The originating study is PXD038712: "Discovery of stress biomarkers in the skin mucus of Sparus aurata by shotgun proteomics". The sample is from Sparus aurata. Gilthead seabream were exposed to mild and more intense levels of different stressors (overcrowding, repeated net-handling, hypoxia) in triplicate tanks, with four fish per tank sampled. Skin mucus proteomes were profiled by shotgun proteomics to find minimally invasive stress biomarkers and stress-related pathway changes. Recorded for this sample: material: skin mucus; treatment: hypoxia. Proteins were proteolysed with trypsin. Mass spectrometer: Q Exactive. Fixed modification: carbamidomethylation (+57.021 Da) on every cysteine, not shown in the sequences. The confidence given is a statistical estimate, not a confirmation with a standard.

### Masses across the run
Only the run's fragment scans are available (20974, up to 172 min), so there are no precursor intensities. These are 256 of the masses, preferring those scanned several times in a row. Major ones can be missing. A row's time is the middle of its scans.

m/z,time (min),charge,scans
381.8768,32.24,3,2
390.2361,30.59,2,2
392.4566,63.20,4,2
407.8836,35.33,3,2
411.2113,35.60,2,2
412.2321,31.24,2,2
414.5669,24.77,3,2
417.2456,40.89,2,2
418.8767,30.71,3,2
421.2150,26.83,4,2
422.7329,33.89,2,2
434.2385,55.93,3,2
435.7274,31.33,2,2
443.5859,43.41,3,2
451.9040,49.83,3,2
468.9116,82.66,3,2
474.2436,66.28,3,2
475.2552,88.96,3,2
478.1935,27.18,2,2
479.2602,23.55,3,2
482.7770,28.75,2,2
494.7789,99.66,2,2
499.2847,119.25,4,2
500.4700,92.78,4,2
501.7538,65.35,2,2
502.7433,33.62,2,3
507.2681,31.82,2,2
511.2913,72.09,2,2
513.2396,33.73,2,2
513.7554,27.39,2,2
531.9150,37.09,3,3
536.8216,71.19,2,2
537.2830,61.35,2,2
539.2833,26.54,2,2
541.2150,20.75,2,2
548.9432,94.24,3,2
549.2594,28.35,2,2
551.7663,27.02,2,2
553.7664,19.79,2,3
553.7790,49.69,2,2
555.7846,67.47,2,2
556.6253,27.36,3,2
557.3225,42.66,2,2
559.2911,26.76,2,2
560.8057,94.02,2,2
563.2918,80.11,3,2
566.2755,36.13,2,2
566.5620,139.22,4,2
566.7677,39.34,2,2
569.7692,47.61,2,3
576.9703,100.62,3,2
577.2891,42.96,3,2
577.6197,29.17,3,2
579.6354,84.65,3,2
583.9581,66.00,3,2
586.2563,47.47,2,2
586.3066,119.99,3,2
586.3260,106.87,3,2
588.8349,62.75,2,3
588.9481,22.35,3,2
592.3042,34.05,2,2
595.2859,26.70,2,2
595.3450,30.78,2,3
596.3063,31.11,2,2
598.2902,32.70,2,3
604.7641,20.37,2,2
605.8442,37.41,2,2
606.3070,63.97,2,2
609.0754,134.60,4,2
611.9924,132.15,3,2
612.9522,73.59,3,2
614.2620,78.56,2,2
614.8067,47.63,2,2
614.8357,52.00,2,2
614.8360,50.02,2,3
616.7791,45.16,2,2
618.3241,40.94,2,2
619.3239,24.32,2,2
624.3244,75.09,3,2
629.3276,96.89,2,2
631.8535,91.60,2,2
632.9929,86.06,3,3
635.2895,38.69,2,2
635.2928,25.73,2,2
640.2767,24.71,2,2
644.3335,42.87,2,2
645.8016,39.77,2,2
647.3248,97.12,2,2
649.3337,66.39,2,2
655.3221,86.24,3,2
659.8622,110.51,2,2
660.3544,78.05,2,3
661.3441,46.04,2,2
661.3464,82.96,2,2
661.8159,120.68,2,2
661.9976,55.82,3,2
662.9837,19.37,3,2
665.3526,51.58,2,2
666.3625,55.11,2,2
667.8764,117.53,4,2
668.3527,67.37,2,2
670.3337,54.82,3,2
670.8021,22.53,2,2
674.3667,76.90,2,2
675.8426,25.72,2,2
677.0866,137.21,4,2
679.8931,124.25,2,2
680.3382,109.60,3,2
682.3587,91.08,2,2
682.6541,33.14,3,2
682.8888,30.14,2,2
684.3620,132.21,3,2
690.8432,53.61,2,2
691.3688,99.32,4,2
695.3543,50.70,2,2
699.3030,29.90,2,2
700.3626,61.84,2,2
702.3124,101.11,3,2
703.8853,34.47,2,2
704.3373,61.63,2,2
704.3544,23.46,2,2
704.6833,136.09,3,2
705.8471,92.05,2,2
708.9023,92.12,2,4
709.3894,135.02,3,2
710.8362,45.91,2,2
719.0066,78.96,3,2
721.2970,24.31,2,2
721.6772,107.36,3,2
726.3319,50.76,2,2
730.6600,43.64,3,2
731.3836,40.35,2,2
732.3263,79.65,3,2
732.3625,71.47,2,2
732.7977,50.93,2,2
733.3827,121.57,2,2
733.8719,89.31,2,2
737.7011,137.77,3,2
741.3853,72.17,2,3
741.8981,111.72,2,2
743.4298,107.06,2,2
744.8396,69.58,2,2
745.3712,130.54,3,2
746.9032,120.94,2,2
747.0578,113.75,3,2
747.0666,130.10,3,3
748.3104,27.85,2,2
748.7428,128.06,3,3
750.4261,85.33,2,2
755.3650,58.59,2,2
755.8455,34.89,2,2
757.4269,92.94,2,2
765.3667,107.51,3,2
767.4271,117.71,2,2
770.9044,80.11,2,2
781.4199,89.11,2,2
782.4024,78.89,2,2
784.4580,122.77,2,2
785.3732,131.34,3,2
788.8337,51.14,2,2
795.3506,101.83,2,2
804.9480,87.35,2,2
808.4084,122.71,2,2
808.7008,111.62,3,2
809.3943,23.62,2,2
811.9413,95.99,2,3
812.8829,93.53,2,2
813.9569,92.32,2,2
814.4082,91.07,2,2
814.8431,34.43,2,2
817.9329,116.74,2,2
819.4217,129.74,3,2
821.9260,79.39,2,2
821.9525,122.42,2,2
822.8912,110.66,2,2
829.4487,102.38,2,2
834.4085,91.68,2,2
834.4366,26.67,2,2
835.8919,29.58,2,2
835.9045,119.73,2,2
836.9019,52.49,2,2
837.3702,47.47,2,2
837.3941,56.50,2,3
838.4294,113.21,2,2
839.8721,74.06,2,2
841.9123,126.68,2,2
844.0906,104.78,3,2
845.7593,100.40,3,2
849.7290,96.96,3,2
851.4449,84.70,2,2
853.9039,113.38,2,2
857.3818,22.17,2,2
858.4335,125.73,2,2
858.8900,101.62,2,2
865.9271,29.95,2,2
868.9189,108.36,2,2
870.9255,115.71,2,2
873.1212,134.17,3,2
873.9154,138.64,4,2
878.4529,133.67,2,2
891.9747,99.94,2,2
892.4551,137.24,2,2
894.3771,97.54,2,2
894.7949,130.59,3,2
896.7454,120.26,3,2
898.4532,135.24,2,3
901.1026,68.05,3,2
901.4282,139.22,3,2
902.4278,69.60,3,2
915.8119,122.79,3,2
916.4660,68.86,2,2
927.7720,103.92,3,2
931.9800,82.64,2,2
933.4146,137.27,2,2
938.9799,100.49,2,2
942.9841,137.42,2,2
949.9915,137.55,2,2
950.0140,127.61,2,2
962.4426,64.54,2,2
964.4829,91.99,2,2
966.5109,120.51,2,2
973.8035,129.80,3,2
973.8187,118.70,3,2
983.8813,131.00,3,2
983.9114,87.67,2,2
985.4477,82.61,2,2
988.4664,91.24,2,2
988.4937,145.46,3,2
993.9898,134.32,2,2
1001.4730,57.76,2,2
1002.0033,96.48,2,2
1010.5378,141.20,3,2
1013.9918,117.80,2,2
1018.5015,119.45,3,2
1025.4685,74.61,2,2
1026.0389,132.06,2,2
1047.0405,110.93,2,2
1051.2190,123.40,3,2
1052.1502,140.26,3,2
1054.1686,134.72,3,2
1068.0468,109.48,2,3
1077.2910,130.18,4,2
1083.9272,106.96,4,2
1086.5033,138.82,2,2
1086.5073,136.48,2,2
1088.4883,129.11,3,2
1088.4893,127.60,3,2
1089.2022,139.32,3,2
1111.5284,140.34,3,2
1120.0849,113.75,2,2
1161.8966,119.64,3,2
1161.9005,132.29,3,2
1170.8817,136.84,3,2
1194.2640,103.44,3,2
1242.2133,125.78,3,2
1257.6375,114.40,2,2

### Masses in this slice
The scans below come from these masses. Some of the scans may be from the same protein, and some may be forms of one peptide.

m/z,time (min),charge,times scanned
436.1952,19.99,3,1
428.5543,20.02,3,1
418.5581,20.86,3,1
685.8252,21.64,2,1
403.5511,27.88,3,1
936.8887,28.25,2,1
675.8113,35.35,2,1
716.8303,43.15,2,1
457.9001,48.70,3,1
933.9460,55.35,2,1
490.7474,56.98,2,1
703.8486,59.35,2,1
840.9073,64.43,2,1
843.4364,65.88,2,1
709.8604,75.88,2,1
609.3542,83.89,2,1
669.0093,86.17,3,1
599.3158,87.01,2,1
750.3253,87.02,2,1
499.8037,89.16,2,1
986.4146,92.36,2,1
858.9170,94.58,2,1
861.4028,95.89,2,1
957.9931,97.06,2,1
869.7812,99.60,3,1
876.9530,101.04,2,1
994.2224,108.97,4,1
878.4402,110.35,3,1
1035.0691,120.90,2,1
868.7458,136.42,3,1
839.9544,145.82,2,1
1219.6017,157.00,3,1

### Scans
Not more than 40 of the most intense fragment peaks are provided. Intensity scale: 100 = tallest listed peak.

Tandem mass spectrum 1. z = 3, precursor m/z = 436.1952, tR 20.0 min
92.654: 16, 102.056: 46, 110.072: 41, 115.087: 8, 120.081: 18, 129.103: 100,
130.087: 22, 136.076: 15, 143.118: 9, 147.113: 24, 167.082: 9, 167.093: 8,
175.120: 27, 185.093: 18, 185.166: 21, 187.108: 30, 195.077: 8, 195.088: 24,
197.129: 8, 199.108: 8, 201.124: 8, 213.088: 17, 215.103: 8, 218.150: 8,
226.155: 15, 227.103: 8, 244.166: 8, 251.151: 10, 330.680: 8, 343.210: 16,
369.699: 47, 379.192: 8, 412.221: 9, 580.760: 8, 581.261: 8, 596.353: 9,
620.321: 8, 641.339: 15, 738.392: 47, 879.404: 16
Peak assignments:
| m/z | ion |
|---|---|
| 147.11 | y1 |
| 218.15 | y2 |
| 130.09 | y1-17 |
| 201.12 | y2-17 |
| 129.10 | a2 |
| 102.06 | imm(E) |
| 110.07 | imm(H) |
| 120.08 | imm(F) |
Candidate sequences: {"VGHFNEEEM(+15.99)AK": "60%", "none of these": "40%"}

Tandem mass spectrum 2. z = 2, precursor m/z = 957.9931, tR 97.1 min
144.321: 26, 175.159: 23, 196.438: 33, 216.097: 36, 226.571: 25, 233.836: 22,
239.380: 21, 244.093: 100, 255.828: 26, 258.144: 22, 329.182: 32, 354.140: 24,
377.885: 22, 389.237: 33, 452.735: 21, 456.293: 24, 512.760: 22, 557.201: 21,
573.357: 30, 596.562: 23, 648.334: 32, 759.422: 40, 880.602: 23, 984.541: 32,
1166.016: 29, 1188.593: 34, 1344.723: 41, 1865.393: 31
Peak assignments:
| m/z | ion |
|---|---|
| 389.24 | y3 |
| 573.36 | y5 |
| 759.42 | y7 |
| 244.09 | b2 |
| 258.14 | y2-18 |
| 216.10 | a2 |
| 329.18 | int. SQL |
Candidate sequences: {"DQSQLTNQQLADAIIEK": "90%"}

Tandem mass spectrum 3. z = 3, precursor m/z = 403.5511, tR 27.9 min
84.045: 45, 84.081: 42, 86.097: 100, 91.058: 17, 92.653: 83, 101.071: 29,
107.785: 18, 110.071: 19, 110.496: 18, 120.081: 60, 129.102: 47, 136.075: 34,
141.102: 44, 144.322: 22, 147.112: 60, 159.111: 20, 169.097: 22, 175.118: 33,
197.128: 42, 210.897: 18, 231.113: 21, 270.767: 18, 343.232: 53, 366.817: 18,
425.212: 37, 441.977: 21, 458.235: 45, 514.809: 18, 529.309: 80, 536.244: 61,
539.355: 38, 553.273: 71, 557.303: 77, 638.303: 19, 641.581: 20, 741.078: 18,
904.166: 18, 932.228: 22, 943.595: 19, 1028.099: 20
Peak assignments:
| m/z | ion |
|---|---|
| 175.12 | y1 |
| 425.21 | y3 |
| 553.27 | y4 |
| 458.24 | b4 |
| 557.30 | b5 |
| 536.24 | y4-17 |
| 529.31 | a5 |
| 84.05 | imm(Q-17) |
| 101.07 | imm(Q) |
| 136.08 | imm(Y) |
Candidate sequences: {"DRVSVVQYSR": "99%"}

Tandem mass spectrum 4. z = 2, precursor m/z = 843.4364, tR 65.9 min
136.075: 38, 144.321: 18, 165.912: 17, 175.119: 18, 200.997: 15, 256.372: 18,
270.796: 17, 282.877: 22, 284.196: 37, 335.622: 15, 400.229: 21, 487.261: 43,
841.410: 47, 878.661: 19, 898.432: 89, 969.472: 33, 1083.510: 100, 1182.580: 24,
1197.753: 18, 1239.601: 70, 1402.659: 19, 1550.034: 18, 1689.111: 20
Peak assignments:
| m/z | ion |
|---|---|
| 175.12 | y1 |
| 400.23 | y3 |
| 487.26 | y4 |
| 841.41 | y7 |
| 898.43 | y8 |
| 969.47 | y9 |
| 1083.51 | y10 |
| 1182.58 | y11 |
| 1239.60 | y12 |
| 1402.66 | y13 |
| 284.20 | b3 |
| 136.08 | imm(Y) |
Candidate sequences: {"GLLYGVNAGPQESPQR": "99%"}

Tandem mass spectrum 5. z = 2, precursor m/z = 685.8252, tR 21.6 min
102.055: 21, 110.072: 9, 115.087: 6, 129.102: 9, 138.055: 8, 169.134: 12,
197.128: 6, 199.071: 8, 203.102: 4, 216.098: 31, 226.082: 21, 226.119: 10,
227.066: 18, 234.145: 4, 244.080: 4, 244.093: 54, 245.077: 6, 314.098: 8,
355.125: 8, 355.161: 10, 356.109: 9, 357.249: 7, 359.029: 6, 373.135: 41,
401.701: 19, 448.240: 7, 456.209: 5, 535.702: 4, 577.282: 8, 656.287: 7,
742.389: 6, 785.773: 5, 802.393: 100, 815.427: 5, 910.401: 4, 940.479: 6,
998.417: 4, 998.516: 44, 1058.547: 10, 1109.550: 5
Peak assignments:
| m/z | ion |
|---|---|
| 448.24 | y4 |
| 577.28 | y5 |
| 802.39 | y7 |
| 401.70 | y7^2 |
| 998.52 | y9 |
| 244.09 | b2 |
| 373.14 | b3 |
| 129.10 | y1-18 |
| 1109.55 | y10-18 |
| 226.08 | b2-18 |
| 227.07 | b2-17 |
| 355.13 | b3-18 |
| 356.11 | b3-17 |
| 216.10 | a2 |
| 169.13 | int. PV-28 |
| 197.13 | int. PV |
| 226.12 | int. PQ |
| 355.16 | int. PQE |
| 456.21 | int. PQET |
| 656.29 | int. PQETAE |
| 102.06 | imm(E) |
Candidate sequences: {"NEEPVPQETAEK": "90%"}

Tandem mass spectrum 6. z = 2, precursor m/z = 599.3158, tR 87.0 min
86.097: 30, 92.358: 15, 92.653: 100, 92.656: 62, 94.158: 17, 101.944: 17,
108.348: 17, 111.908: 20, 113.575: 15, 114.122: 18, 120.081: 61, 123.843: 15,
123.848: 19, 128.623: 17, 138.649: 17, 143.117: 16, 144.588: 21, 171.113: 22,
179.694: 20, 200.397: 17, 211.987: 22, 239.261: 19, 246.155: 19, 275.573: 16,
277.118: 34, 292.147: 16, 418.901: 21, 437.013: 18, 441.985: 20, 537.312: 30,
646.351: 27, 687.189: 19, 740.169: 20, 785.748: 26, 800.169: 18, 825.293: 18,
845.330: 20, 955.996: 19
Peak assignments:
| m/z | ion |
|---|---|
| 246.16 | y2 |
| 646.35 | y6 |
| 171.11 | b2 |
| 143.12 | a2 |
| 86.10 | imm(L/I) |
| 120.08 | imm(F) |
Candidate sequences: {"VAFYAALTDAR": "90%"}

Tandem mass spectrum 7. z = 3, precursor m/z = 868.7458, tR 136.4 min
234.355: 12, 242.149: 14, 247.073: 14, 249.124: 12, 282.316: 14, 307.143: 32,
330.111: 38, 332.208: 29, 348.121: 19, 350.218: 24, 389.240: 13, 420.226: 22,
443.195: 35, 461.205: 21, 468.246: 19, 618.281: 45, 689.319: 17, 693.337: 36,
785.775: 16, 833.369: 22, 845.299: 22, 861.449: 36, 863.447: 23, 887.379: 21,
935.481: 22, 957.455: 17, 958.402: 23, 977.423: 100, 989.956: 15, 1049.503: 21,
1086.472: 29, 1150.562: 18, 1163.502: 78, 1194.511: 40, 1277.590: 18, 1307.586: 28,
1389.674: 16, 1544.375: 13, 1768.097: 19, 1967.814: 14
Peak assignments:
| m/z | ion |
|---|---|
| 307.14 | y2 |
| 420.23 | y3 |
| 861.45 | y8 |
| 1049.50 | y10 |
| 1150.56 | y11 |
| 350.22 | b3 |
| 693.34 | b6 |
| 1194.51 | b11 |
| 1307.59 | b12 |
| 958.40 | b18^2 |
| 332.21 | b3-18 |
Candidate sequences: {"HVLPMDPSSDDLFTGMGDGIVLCK": "90%"}

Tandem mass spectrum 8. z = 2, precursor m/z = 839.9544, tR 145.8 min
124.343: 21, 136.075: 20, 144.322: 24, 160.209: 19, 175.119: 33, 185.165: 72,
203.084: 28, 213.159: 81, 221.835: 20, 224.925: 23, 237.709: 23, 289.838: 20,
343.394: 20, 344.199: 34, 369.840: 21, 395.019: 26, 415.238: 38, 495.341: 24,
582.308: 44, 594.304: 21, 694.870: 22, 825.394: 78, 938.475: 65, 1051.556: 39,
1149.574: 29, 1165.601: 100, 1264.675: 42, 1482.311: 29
Peak assignments:
| m/z | ion |
|---|---|
| 175.12 | y1 |
| 582.31 | y4 |
| 825.39 | y6 |
| 938.48 | y7 |
| 1051.56 | y8 |
| 1165.60 | y9 |
| 1264.68 | y10 |
| 213.16 | b2 |
| 344.20 | b3 |
| 415.24 | b4 |
| 185.17 | a2 |
| 203.08 | int. MA |
| 136.08 | imm(Y) |
Candidate sequences: {"VIMAVNILQDMLYR": "99%"}

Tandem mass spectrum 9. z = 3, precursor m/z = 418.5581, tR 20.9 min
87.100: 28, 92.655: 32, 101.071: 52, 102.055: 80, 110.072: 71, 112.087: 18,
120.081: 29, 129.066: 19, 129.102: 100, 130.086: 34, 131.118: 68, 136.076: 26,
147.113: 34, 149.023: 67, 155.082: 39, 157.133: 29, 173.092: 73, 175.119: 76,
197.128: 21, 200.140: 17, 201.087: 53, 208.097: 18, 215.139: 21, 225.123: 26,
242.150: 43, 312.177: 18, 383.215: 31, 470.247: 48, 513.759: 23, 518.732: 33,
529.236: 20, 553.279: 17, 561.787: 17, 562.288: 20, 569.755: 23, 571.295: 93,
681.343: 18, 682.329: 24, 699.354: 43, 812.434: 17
Peak assignments:
| m/z | ion |
|---|---|
| 175.12 | y1 |
| 312.18 | y2 |
| 383.22 | y3 |
| 470.25 | y4 |
| 571.30 | y5 |
| 699.35 | y6 |
| 812.43 | y7 |
| 242.15 | b2 |
| 553.28 | y5-18 |
| 681.34 | y6-18 |
| 682.33 | y6-17 |
| 561.79 | y10-18^2 |
| 225.12 | b2-17 |
| 101.07 | imm(Q) |
| 102.06 | imm(E) |
| 110.07 | imm(H) |
| 112.09 | imm(R-17) |
| 562.29 | y10-18^2 iso1 |
Candidate sequences: {"LQAELQTSAHR": "99%"}

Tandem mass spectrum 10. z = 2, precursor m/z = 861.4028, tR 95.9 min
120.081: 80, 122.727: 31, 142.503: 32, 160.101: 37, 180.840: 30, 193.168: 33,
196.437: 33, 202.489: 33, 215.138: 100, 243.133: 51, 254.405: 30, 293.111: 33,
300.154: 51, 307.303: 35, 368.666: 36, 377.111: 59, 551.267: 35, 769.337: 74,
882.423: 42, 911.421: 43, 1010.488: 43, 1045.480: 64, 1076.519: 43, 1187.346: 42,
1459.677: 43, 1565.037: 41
Peak assignments:
| m/z | ion |
|---|---|
| 551.27 | y5 |
| 769.34 | y7 |
| 882.42 | y8 |
| 1045.48 | y9 |
| 243.13 | b2 |
| 300.15 | b3 |
| 215.14 | a2 |
| 293.11 | int. EY |
| 120.08 | imm(F) |
Candidate sequences: {"LEGTFEYLSMESSTK": "90%"}

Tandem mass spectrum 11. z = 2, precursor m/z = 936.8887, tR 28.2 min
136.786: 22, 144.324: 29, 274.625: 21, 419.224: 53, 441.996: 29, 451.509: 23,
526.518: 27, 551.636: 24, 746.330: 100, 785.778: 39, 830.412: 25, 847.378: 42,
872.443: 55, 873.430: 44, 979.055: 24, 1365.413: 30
Peak assignments:
| m/z | ion |
|---|---|
| 419.22 | y4 |
| 746.33 | y7 |
| 847.38 | y8 |
Candidate sequences: {"SSTFDNSATDTPDDGNTK": "60%", "none of these": "40%"}

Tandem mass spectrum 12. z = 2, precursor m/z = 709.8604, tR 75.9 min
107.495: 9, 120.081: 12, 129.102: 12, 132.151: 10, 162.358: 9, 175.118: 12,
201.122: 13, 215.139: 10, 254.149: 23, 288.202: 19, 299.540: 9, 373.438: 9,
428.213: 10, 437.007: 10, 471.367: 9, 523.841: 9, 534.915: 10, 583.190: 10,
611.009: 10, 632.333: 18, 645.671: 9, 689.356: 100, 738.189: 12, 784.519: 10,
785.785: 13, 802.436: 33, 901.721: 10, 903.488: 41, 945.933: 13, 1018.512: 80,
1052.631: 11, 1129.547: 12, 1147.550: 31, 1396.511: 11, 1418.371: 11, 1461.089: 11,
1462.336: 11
Peak assignments:
| m/z | ion |
|---|---|
| 175.12 | y1 |
| 288.20 | y2 |
| 632.33 | y5 |
| 689.36 | y6 |
| 802.44 | y7 |
| 903.49 | y8 |
| 1018.51 | y9 |
| 1147.55 | y10 |
| 1129.55 | y10-18 |
| 254.15 | b3-18 |
| 201.12 | int. SL |
| 215.14 | int. TL |
Candidate sequences: {"ASLEDTLGNTELR": "99%"}

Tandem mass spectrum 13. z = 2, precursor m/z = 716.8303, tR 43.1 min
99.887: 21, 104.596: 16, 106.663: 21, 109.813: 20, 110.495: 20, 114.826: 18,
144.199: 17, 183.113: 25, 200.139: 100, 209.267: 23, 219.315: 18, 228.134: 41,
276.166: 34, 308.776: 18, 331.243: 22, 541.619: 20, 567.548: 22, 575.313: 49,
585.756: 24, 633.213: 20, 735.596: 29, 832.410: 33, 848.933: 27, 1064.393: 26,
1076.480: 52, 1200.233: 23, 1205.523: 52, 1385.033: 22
Peak assignments:
| m/z | ion |
|---|---|
| 276.17 | y2 |
| 575.31 | y5 |
| 832.41 | y7 |
| 1076.48 | y9 |
| 1205.52 | y10 |
| 228.13 | b2 |
| 200.14 | a2 |
Candidate sequences: {"NLEEDEQAVETR": "90%"}

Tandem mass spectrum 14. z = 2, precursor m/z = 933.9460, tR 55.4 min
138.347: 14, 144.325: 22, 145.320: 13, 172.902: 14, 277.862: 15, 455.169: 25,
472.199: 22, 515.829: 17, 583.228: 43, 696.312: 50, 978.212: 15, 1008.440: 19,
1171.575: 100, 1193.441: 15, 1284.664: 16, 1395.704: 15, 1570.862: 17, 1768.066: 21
Peak assignments:
| m/z | ion |
|---|---|
| 1171.58 | y11 |
| 1284.66 | y12 |
| 455.17 | b4 |
| 583.23 | b5 |
| 696.31 | b6 |
Candidate sequences: {"GEMHQIPTMQNGPDLAK": "60%", "none of these": "40%"}

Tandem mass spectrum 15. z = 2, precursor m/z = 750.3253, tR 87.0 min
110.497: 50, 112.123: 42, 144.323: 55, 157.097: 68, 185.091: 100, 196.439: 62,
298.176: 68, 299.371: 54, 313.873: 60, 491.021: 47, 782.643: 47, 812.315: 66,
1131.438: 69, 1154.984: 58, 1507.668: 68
Peak assignments:
| m/z | ion |
|---|---|
| 812.32 | y6 |
| 1131.44 | y9 |
| 185.09 | b2 |
| 298.18 | b3 |
| 157.10 | a2 |
Candidate sequences: {"SPLAGDFMSMQCR": "90%"}

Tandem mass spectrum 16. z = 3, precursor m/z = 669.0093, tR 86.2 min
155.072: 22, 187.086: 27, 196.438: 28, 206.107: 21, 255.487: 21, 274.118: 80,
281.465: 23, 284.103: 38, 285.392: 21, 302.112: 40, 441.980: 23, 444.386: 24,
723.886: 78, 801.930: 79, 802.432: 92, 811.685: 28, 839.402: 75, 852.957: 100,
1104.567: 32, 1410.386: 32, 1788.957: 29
Peak assignments:
| m/z | ion |
|---|---|
| 1104.57 | y10 |
| 723.89 | y13^2 |
| 801.93 | y15^2 |
| 302.11 | b2 |
| 284.10 | b2-18 |
| 274.12 | a2 |
| 802.43 | y15^2 iso1 |
Candidate sequences: {"DWTGVSVRPPSYEGTVVR": "60%", "none of these": "40%"}

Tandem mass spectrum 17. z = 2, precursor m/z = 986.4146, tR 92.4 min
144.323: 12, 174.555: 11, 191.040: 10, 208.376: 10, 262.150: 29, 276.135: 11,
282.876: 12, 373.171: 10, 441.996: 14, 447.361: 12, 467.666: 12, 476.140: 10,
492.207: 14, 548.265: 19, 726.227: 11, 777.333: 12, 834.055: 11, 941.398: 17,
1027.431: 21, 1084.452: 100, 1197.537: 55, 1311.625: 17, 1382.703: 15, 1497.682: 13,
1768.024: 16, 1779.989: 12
Peak assignments:
| m/z | ion |
|---|---|
| 262.15 | y2 |
| 492.21 | y4 |
| 777.33 | y7 |
| 1027.43 | y9 |
| 1084.45 | y10 |
| 1197.54 | y11 |
| 476.14 | b4 |
Candidate sequences: {"MDDNDALLGSYAVDDDSR": "90%"}

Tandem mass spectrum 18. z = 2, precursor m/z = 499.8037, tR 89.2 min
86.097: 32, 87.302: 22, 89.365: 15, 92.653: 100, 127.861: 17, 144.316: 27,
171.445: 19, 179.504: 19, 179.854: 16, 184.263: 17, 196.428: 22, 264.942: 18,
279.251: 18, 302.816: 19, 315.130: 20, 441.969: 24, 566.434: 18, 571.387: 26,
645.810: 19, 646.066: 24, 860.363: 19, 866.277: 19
Peak assignments:
| m/z | ion |
|---|---|
| 571.39 | y5 |
| 315.13 | b3 |
| 86.10 | imm(L/I) |
Candidate sequences: {"NEALVALLR": "90%"}

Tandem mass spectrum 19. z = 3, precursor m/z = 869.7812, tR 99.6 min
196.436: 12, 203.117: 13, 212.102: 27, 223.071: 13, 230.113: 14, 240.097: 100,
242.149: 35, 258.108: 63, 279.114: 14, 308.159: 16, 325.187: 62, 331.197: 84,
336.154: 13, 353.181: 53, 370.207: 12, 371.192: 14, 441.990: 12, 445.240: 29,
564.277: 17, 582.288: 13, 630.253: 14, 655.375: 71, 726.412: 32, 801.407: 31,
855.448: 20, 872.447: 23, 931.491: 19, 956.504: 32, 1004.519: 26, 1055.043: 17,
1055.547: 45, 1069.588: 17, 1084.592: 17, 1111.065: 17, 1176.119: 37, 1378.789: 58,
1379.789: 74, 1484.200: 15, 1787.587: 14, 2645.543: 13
Peak assignments:
| m/z | ion |
|---|---|
| 331.20 | y3 |
| 445.24 | y4 |
| 655.38 | y6 |
| 726.41 | y7 |
| 855.45 | y8 |
| 956.50 | y9 |
| 1069.59 | y10 |
| 1378.79 | y13 |
| 1004.52 | y18^2 |
| 1055.04 | y19^2 |
| 258.11 | b2 |
| 371.19 | b3 |
| 240.10 | b2-18 |
| 353.18 | b3-18 |
| 582.29 | b5-18 |
| 230.11 | a2 |
| 212.10 | int. NP |
| 242.15 | int. QL |
| 325.19 | int. PLN |
| 336.15 | int. TFS |
| 370.21 | int. QLQ |
| 1379.79 | y13 iso1 |
Candidate sequences: {"EQLQTFSEEHPVLLTEAPLNPSK": "99%"}

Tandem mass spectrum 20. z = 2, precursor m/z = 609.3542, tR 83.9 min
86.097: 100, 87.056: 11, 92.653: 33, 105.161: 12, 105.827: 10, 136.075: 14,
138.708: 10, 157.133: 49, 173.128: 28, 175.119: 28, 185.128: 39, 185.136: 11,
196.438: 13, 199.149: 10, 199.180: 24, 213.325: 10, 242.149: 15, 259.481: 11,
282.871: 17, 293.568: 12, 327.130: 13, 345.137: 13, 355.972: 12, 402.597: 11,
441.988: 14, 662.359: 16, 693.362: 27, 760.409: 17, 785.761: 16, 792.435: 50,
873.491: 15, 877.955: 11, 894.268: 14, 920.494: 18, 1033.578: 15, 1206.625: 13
Peak assignments:
| m/z | ion |
|---|---|
| 175.12 | y1 |
| 693.36 | y6 |
| 792.44 | y7 |
| 920.49 | y8 |
| 1033.58 | y9 |
| 185.13 | b2 |
| 157.13 | a2 |
| 242.15 | int. LQ |
| 86.10 | imm(L/I) |
| 87.06 | imm(N) |
Candidate sequences: {"ALLQVNSAFVR": "99%"}

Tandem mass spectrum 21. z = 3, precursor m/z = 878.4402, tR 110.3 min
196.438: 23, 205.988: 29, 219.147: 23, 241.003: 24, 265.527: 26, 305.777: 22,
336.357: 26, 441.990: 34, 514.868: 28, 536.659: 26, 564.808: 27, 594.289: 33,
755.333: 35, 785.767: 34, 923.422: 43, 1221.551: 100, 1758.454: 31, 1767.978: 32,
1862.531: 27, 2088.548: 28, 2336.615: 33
Peak assignments:
| m/z | ion |
|---|---|
| 755.33 | y6 |
| 923.42 | y8 |
| 1221.55 | y11 |
Candidate sequences: {"LVGGNDVGIFVGGVQPNSPAYEQGMK": "60%", "none of these": "40%"}

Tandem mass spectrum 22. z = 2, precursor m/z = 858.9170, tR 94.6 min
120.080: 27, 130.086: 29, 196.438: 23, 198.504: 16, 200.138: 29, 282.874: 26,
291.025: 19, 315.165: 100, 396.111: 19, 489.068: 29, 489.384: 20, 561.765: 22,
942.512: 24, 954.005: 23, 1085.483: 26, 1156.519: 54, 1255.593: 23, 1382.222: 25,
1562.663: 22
Peak assignments:
| m/z | ion |
|---|---|
| 1085.48 | y10 |
| 1156.52 | y11 |
| 1255.59 | y12 |
| 315.17 | b3 |
| 130.09 | y1-17 |
| 120.08 | imm(F) |
Candidate sequences: {"NSLFVASGQGSLYDMK": "90%"}

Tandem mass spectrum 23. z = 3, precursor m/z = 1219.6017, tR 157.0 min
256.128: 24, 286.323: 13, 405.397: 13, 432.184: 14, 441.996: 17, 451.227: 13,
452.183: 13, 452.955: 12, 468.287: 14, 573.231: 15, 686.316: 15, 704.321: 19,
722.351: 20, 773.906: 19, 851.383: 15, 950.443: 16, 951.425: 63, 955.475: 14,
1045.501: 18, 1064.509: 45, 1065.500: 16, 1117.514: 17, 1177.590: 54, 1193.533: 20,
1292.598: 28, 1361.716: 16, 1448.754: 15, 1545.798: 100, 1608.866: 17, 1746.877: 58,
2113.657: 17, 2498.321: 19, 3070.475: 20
Peak assignments:
| m/z | ion |
|---|---|
| 722.35 | y6 |
| 951.43 | y8 |
| 1064.51 | y9 |
| 1177.59 | y10 |
| 1361.72 | y12 |
| 1448.75 | y13 |
| 1545.80 | y14 |
| 1746.88 | y16 |
| 851.38 | b8 |
| 950.44 | b9 |
| 1193.53 | b12 |
| 1292.60 | b13 |
| 704.32 | b7-18 |
| 256.13 | int. PSA |
Candidate sequences: {"TFDSSALEVDAGVFAMGLVSNPSALLINDMLEMAK": "90%"}

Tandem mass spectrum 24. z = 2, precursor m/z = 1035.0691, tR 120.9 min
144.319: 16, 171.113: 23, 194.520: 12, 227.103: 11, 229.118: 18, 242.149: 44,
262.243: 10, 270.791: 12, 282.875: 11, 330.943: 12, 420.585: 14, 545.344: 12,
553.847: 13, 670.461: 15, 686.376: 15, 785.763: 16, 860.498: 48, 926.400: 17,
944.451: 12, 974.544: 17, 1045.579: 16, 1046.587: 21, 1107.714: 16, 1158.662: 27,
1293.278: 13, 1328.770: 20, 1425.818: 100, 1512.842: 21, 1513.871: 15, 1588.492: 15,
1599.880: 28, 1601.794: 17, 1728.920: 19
Peak assignments:
| m/z | ion |
|---|---|
| 545.34 | y5 |
| 860.50 | y8 |
| 974.54 | y9 |
| 1045.58 | y10 |
| 1158.66 | y11 |
| 1328.77 | y13 |
| 1425.82 | y14 |
| 1512.84 | y15 |
| 1599.88 | y16 |
| 1728.92 | y17 |
| 171.11 | b2 |
| 242.15 | b3 |
| 229.12 | int. VE |
Candidate sequences: {"VAAVESSPGIIANPFATGIVR": "99%"}

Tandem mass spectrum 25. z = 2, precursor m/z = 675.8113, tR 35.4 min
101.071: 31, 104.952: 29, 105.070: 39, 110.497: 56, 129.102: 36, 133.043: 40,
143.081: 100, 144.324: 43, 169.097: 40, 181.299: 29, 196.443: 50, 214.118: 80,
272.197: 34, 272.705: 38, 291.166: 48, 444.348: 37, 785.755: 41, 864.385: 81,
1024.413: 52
Peak assignments:
| m/z | ion |
|---|---|
| 291.17 | y3 |
| 864.39 | y8 |
| 1024.41 | y9 |
| 143.08 | b2 |
| 214.12 | b3 |
| 129.10 | y1-18 |
| 133.04 | imm(C(cam)) |
Candidate sequences: {"AAALCNACDLSGK": "90%"}

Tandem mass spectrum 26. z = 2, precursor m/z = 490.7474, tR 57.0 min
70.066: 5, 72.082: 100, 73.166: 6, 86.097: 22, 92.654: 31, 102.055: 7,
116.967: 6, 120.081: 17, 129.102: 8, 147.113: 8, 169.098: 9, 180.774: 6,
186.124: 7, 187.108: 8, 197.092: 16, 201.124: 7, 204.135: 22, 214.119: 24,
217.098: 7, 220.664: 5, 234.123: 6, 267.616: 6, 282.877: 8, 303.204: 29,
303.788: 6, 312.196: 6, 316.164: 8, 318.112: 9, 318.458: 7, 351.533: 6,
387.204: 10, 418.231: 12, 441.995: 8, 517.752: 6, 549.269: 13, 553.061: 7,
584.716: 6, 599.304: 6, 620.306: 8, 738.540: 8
Peak assignments:
| m/z | ion |
|---|---|
| 147.11 | y1 |
| 204.14 | y2 |
| 303.20 | y3 |
| 418.23 | y4 |
| 549.27 | y5 |
| 620.31 | y6 |
| 214.12 | b2 |
| 129.10 | y1-18 |
| 187.11 | y2-17 |
| 197.09 | b2-17 |
| 186.12 | a2 |
| 318.11 | int. AMD |
| 72.08 | imm(V) |
| 120.08 | imm(F) |
Candidate sequences: {"VNFAMDVGK": "99%"}

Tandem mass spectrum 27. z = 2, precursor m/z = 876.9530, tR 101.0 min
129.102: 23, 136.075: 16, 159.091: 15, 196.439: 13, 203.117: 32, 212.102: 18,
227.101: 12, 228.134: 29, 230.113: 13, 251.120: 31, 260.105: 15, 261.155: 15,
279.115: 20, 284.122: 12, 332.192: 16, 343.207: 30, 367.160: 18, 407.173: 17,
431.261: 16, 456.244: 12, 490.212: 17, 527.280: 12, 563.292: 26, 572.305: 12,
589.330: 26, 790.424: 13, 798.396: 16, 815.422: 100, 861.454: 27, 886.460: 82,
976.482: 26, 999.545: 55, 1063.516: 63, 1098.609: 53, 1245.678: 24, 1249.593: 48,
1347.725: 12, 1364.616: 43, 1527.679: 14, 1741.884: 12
Peak assignments:
| m/z | ion |
|---|---|
| 261.16 | y2 |
| 332.19 | y3 |
| 431.26 | y4 |
| 589.33 | y6 |
| 815.42 | y8 |
| 886.46 | y9 |
| 999.55 | y10 |
| 1098.61 | y11 |
| 1245.68 | y12 |
| 279.12 | b2 |
| 407.17 | b3 |
| 129.10 | y1-18 |
| 572.31 | y6-17 |
| 798.40 | y8-17 |
| 490.21 | b4-18 |
| 251.12 | a2 |
| 212.10 | int. QT-18 |
| 227.10 | int. PE |
| 230.11 | int. QT |
| 260.11 | int. MQ |
| 284.12 | int. PEG |
Candidate sequences: {"FMQTFVLAPEGTVANK": "99%"}
Probably co-isolated: LNYDWSDANLGYPAR (2+, m/z 877.91): b2 228.13, y3 343.21, y5 563.29, y8 861.45, y9 976.48, y10 1063.52, y11 1249.59, y12 1364.62, y13 1527.68

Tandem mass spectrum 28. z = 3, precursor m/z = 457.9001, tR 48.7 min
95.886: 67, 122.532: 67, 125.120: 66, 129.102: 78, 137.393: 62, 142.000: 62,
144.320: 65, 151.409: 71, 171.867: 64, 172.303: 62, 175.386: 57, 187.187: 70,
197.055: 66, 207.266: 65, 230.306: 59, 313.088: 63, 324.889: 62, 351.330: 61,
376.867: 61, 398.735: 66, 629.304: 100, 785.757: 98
Peak assignments: -
Candidate sequences: unassigned

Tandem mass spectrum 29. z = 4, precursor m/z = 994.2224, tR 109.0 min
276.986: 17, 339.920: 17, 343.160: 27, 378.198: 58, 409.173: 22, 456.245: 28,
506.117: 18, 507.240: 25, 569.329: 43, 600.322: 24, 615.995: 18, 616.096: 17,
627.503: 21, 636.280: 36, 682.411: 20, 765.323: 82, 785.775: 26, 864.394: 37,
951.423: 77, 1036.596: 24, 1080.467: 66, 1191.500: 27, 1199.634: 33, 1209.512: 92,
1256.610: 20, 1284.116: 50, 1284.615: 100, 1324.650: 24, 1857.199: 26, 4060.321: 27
Peak assignments:
| m/z | ion |
|---|---|
| 378.20 | y4 |
| 507.24 | y5 |
| 636.28 | y6 |
| 765.32 | y7 |
| 864.39 | y8 |
| 951.42 | y9 |
| 1080.47 | y10 |
| 1209.51 | y11 |
| 343.16 | b3 |
| 456.25 | b4 |
| 569.33 | b5 |
| 682.41 | b6 |
| 1036.60 | b9 |
| 1284.12 | b22^2 |
| 1191.50 | y11-18 |
| 1324.65 | b23-18^2 |
| 1284.62 | b22^2 iso1 |
Candidate sequences: {"VNELLIKPEPLDSTEEKEEEEDVVEESVEEESGSK": "90%"}

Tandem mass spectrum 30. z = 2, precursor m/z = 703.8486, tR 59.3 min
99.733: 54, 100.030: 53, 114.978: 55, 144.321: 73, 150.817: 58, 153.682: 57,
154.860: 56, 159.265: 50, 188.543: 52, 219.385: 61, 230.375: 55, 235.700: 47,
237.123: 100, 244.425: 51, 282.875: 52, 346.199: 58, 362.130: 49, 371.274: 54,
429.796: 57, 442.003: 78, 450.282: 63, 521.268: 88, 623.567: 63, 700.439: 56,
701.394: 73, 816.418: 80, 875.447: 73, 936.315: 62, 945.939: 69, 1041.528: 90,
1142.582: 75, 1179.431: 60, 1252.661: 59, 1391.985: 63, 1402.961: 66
Peak assignments:
| m/z | ion |
|---|---|
| 701.39 | y6 |
| 816.42 | y7 |
| 1041.53 | y9 |
| 521.27 | y9^2 |
| 1142.58 | y10 |
| 237.12 | a2 |
Candidate sequences: {"TYTPQDIDGQLR": "90%"}

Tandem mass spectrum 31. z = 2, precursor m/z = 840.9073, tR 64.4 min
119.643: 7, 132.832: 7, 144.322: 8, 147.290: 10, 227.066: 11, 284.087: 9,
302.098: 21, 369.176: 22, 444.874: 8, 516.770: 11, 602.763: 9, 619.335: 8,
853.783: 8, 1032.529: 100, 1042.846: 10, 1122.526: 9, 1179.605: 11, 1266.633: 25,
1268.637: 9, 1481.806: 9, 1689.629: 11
Peak assignments:
| m/z | ion |
|---|---|
| 619.34 | y6 |
| 1032.53 | y11 |
| 516.77 | y11^2 |
| 1179.61 | y12 |
| 1266.63 | y13 |
| 302.10 | b3 |
| 227.07 | b2-18 |
| 284.09 | b3-18 |
Candidate sequences: {"EDGISFPSASAQGSTVK": "90%"}

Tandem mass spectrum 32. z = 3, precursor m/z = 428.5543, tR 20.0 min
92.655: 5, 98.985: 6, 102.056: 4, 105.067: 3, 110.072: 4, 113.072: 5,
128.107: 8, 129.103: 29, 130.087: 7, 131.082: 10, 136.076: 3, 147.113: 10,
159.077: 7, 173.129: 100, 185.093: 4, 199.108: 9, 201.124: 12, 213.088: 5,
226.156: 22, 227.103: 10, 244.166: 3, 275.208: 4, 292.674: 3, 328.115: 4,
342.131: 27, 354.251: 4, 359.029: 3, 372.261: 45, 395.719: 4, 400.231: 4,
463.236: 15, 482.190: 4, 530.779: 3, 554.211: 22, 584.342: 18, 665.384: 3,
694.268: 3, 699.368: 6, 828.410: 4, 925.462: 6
Peak assignments:
| m/z | ion |
|---|---|
| 147.11 | y1 |
| 275.21 | y2 |
| 372.26 | y3 |
| 584.34 | y5 |
| 292.67 | y5^2 |
| 699.37 | y6 |
| 828.41 | y7 |
| 925.46 | y8 |
| 463.24 | y8^2 |
| 201.12 | b2 |
| 129.10 | y1-18 |
| 130.09 | y1-17 |
| 354.25 | y3-18 |
| 173.13 | a2 |
| 131.08 | int. GT-28 |
| 159.08 | int. GT |
| 185.09 | int. DP-28 |
| 199.11 | int. TP |
| 213.09 | int. DP |
| 226.16 | int. PK |
| 227.10 | int. PE |
| 328.12 | int. DPD |
| 342.13 | int. PED |
| 554.21 | int. PEDPD |
| 102.06 | imm(E) |
Candidate sequences: {"SIGTPEDPDPKK": "99%"}

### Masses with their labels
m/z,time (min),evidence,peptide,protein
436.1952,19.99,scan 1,VGHFNEEEM(+15.99)AK (uncertain),"TBCB, if the peptide is right"
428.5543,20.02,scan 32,SIGTPEDPDPKK,capn12
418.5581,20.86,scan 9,LQAELQTSAHR,OPTN
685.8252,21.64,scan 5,NEEPVPQETAEK,fam83ha
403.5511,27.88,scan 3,DRVSVVQYSR,VWFA domain-containing protein (A0A671VBJ5)
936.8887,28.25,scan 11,SSTFDNSATDTPDDGNTK (uncertain),"fam83ha, if the peptide is right"
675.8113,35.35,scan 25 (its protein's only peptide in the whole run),AAALCNACDLSGK,TRAPPC11 (rests on one peptide)
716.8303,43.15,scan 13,NLEEDEQAVETR,Trichohyalin-like (A0A671TIU8)
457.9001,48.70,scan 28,unassigned,-
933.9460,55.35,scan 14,GEMHQIPTMQNGPDLAK (uncertain),"BCAT2, if the peptide is right"
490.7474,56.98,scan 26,VNFAMDVGK,PKM
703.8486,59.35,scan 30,TYTPQDIDGQLR,Zgc:152951 (A0A671XD13)
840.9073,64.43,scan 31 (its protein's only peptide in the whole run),EDGISFPSASAQGSTVK,STAM2 (rests on one peptide)
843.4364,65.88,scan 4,GLLYGVNAGPQESPQR,si:ch211-166a6.5
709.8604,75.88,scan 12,ASLEDTLGNTELR,Keratin 18b (A0A671XAV3) (or a close relative)
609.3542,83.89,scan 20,ALLQVNSAFVR,si:ch211-166a6.5
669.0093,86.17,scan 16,DWTGVSVRPPSYEGTVVR (uncertain),"E3 ubiquitin-protein ligase TRIM39-like (A0A671UEK1), if the peptide is right"
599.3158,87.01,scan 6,VAFYAALTDAR,a variant or close relative of C1q domain-containing protein (A0A671X089)
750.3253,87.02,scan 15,SPLAGDFMSMQCR,ACTL6A
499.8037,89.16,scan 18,NEALVALLR,LCP1
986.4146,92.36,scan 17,MDDNDALLGSYAVDDDSR,TBCB
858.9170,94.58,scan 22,NSLFVASGQGSLYDMK,apobb.1
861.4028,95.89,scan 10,LEGTFEYLSMESSTK,apobb.1
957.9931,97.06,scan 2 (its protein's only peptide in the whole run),DQSQLTNQQLADAIIEK,rpz4 (rests on one peptide)
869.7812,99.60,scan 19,EQLQTFSEEHPVLLTEAPLNPSK,ACTR1A
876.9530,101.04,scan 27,FMQTFVLAPEGTVANK,G3BP1
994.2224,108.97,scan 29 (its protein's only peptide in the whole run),VNELLIKPEPLDSTEEKEEEEDVVEESVEEESGSK,ESRP1 (rests on one peptide)
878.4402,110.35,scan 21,LVGGNDVGIFVGGVQPNSPAYEQGMK (uncertain),"tjp3, if the peptide is right"
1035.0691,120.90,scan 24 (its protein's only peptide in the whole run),VAAVESSPGIIANPFATGIVR,a variant or close relative of SCRIB (rests on one peptide)
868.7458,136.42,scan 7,HVLPMDPSSDDLFTGMGDGIVLCK,LCP1
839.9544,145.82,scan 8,VIMAVNILQDMLYR,Proteasome subunit beta (A0A671XE49)
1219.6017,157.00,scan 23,TFDSSALEVDAGVFAMGLVSNPSALLINDMLEMAK,apobb.1

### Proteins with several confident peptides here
- Scans 4 and 20: 2 peptides of Clustered mitochondria protein homolog (si:ch211-166a6.5, A0A671VX12). These scans cover residues 373-383 and 493-508 of its 1405 residues.
- Scans 7 and 18: 2 peptides of Lymphocyte cytosolic protein 1 (L-plastin) (LCP1, A0A671TQQ4). These scans cover residues 136-159 and 239-247 of its 508 residues.
- Scans 10, 22 and 23: 3 peptides of Vitellogenin domain-containing protein (apobb.1, A0A671W882). These scans cover residues 376-410, 2832-2847 and 3181-3195 of its 3768 residues.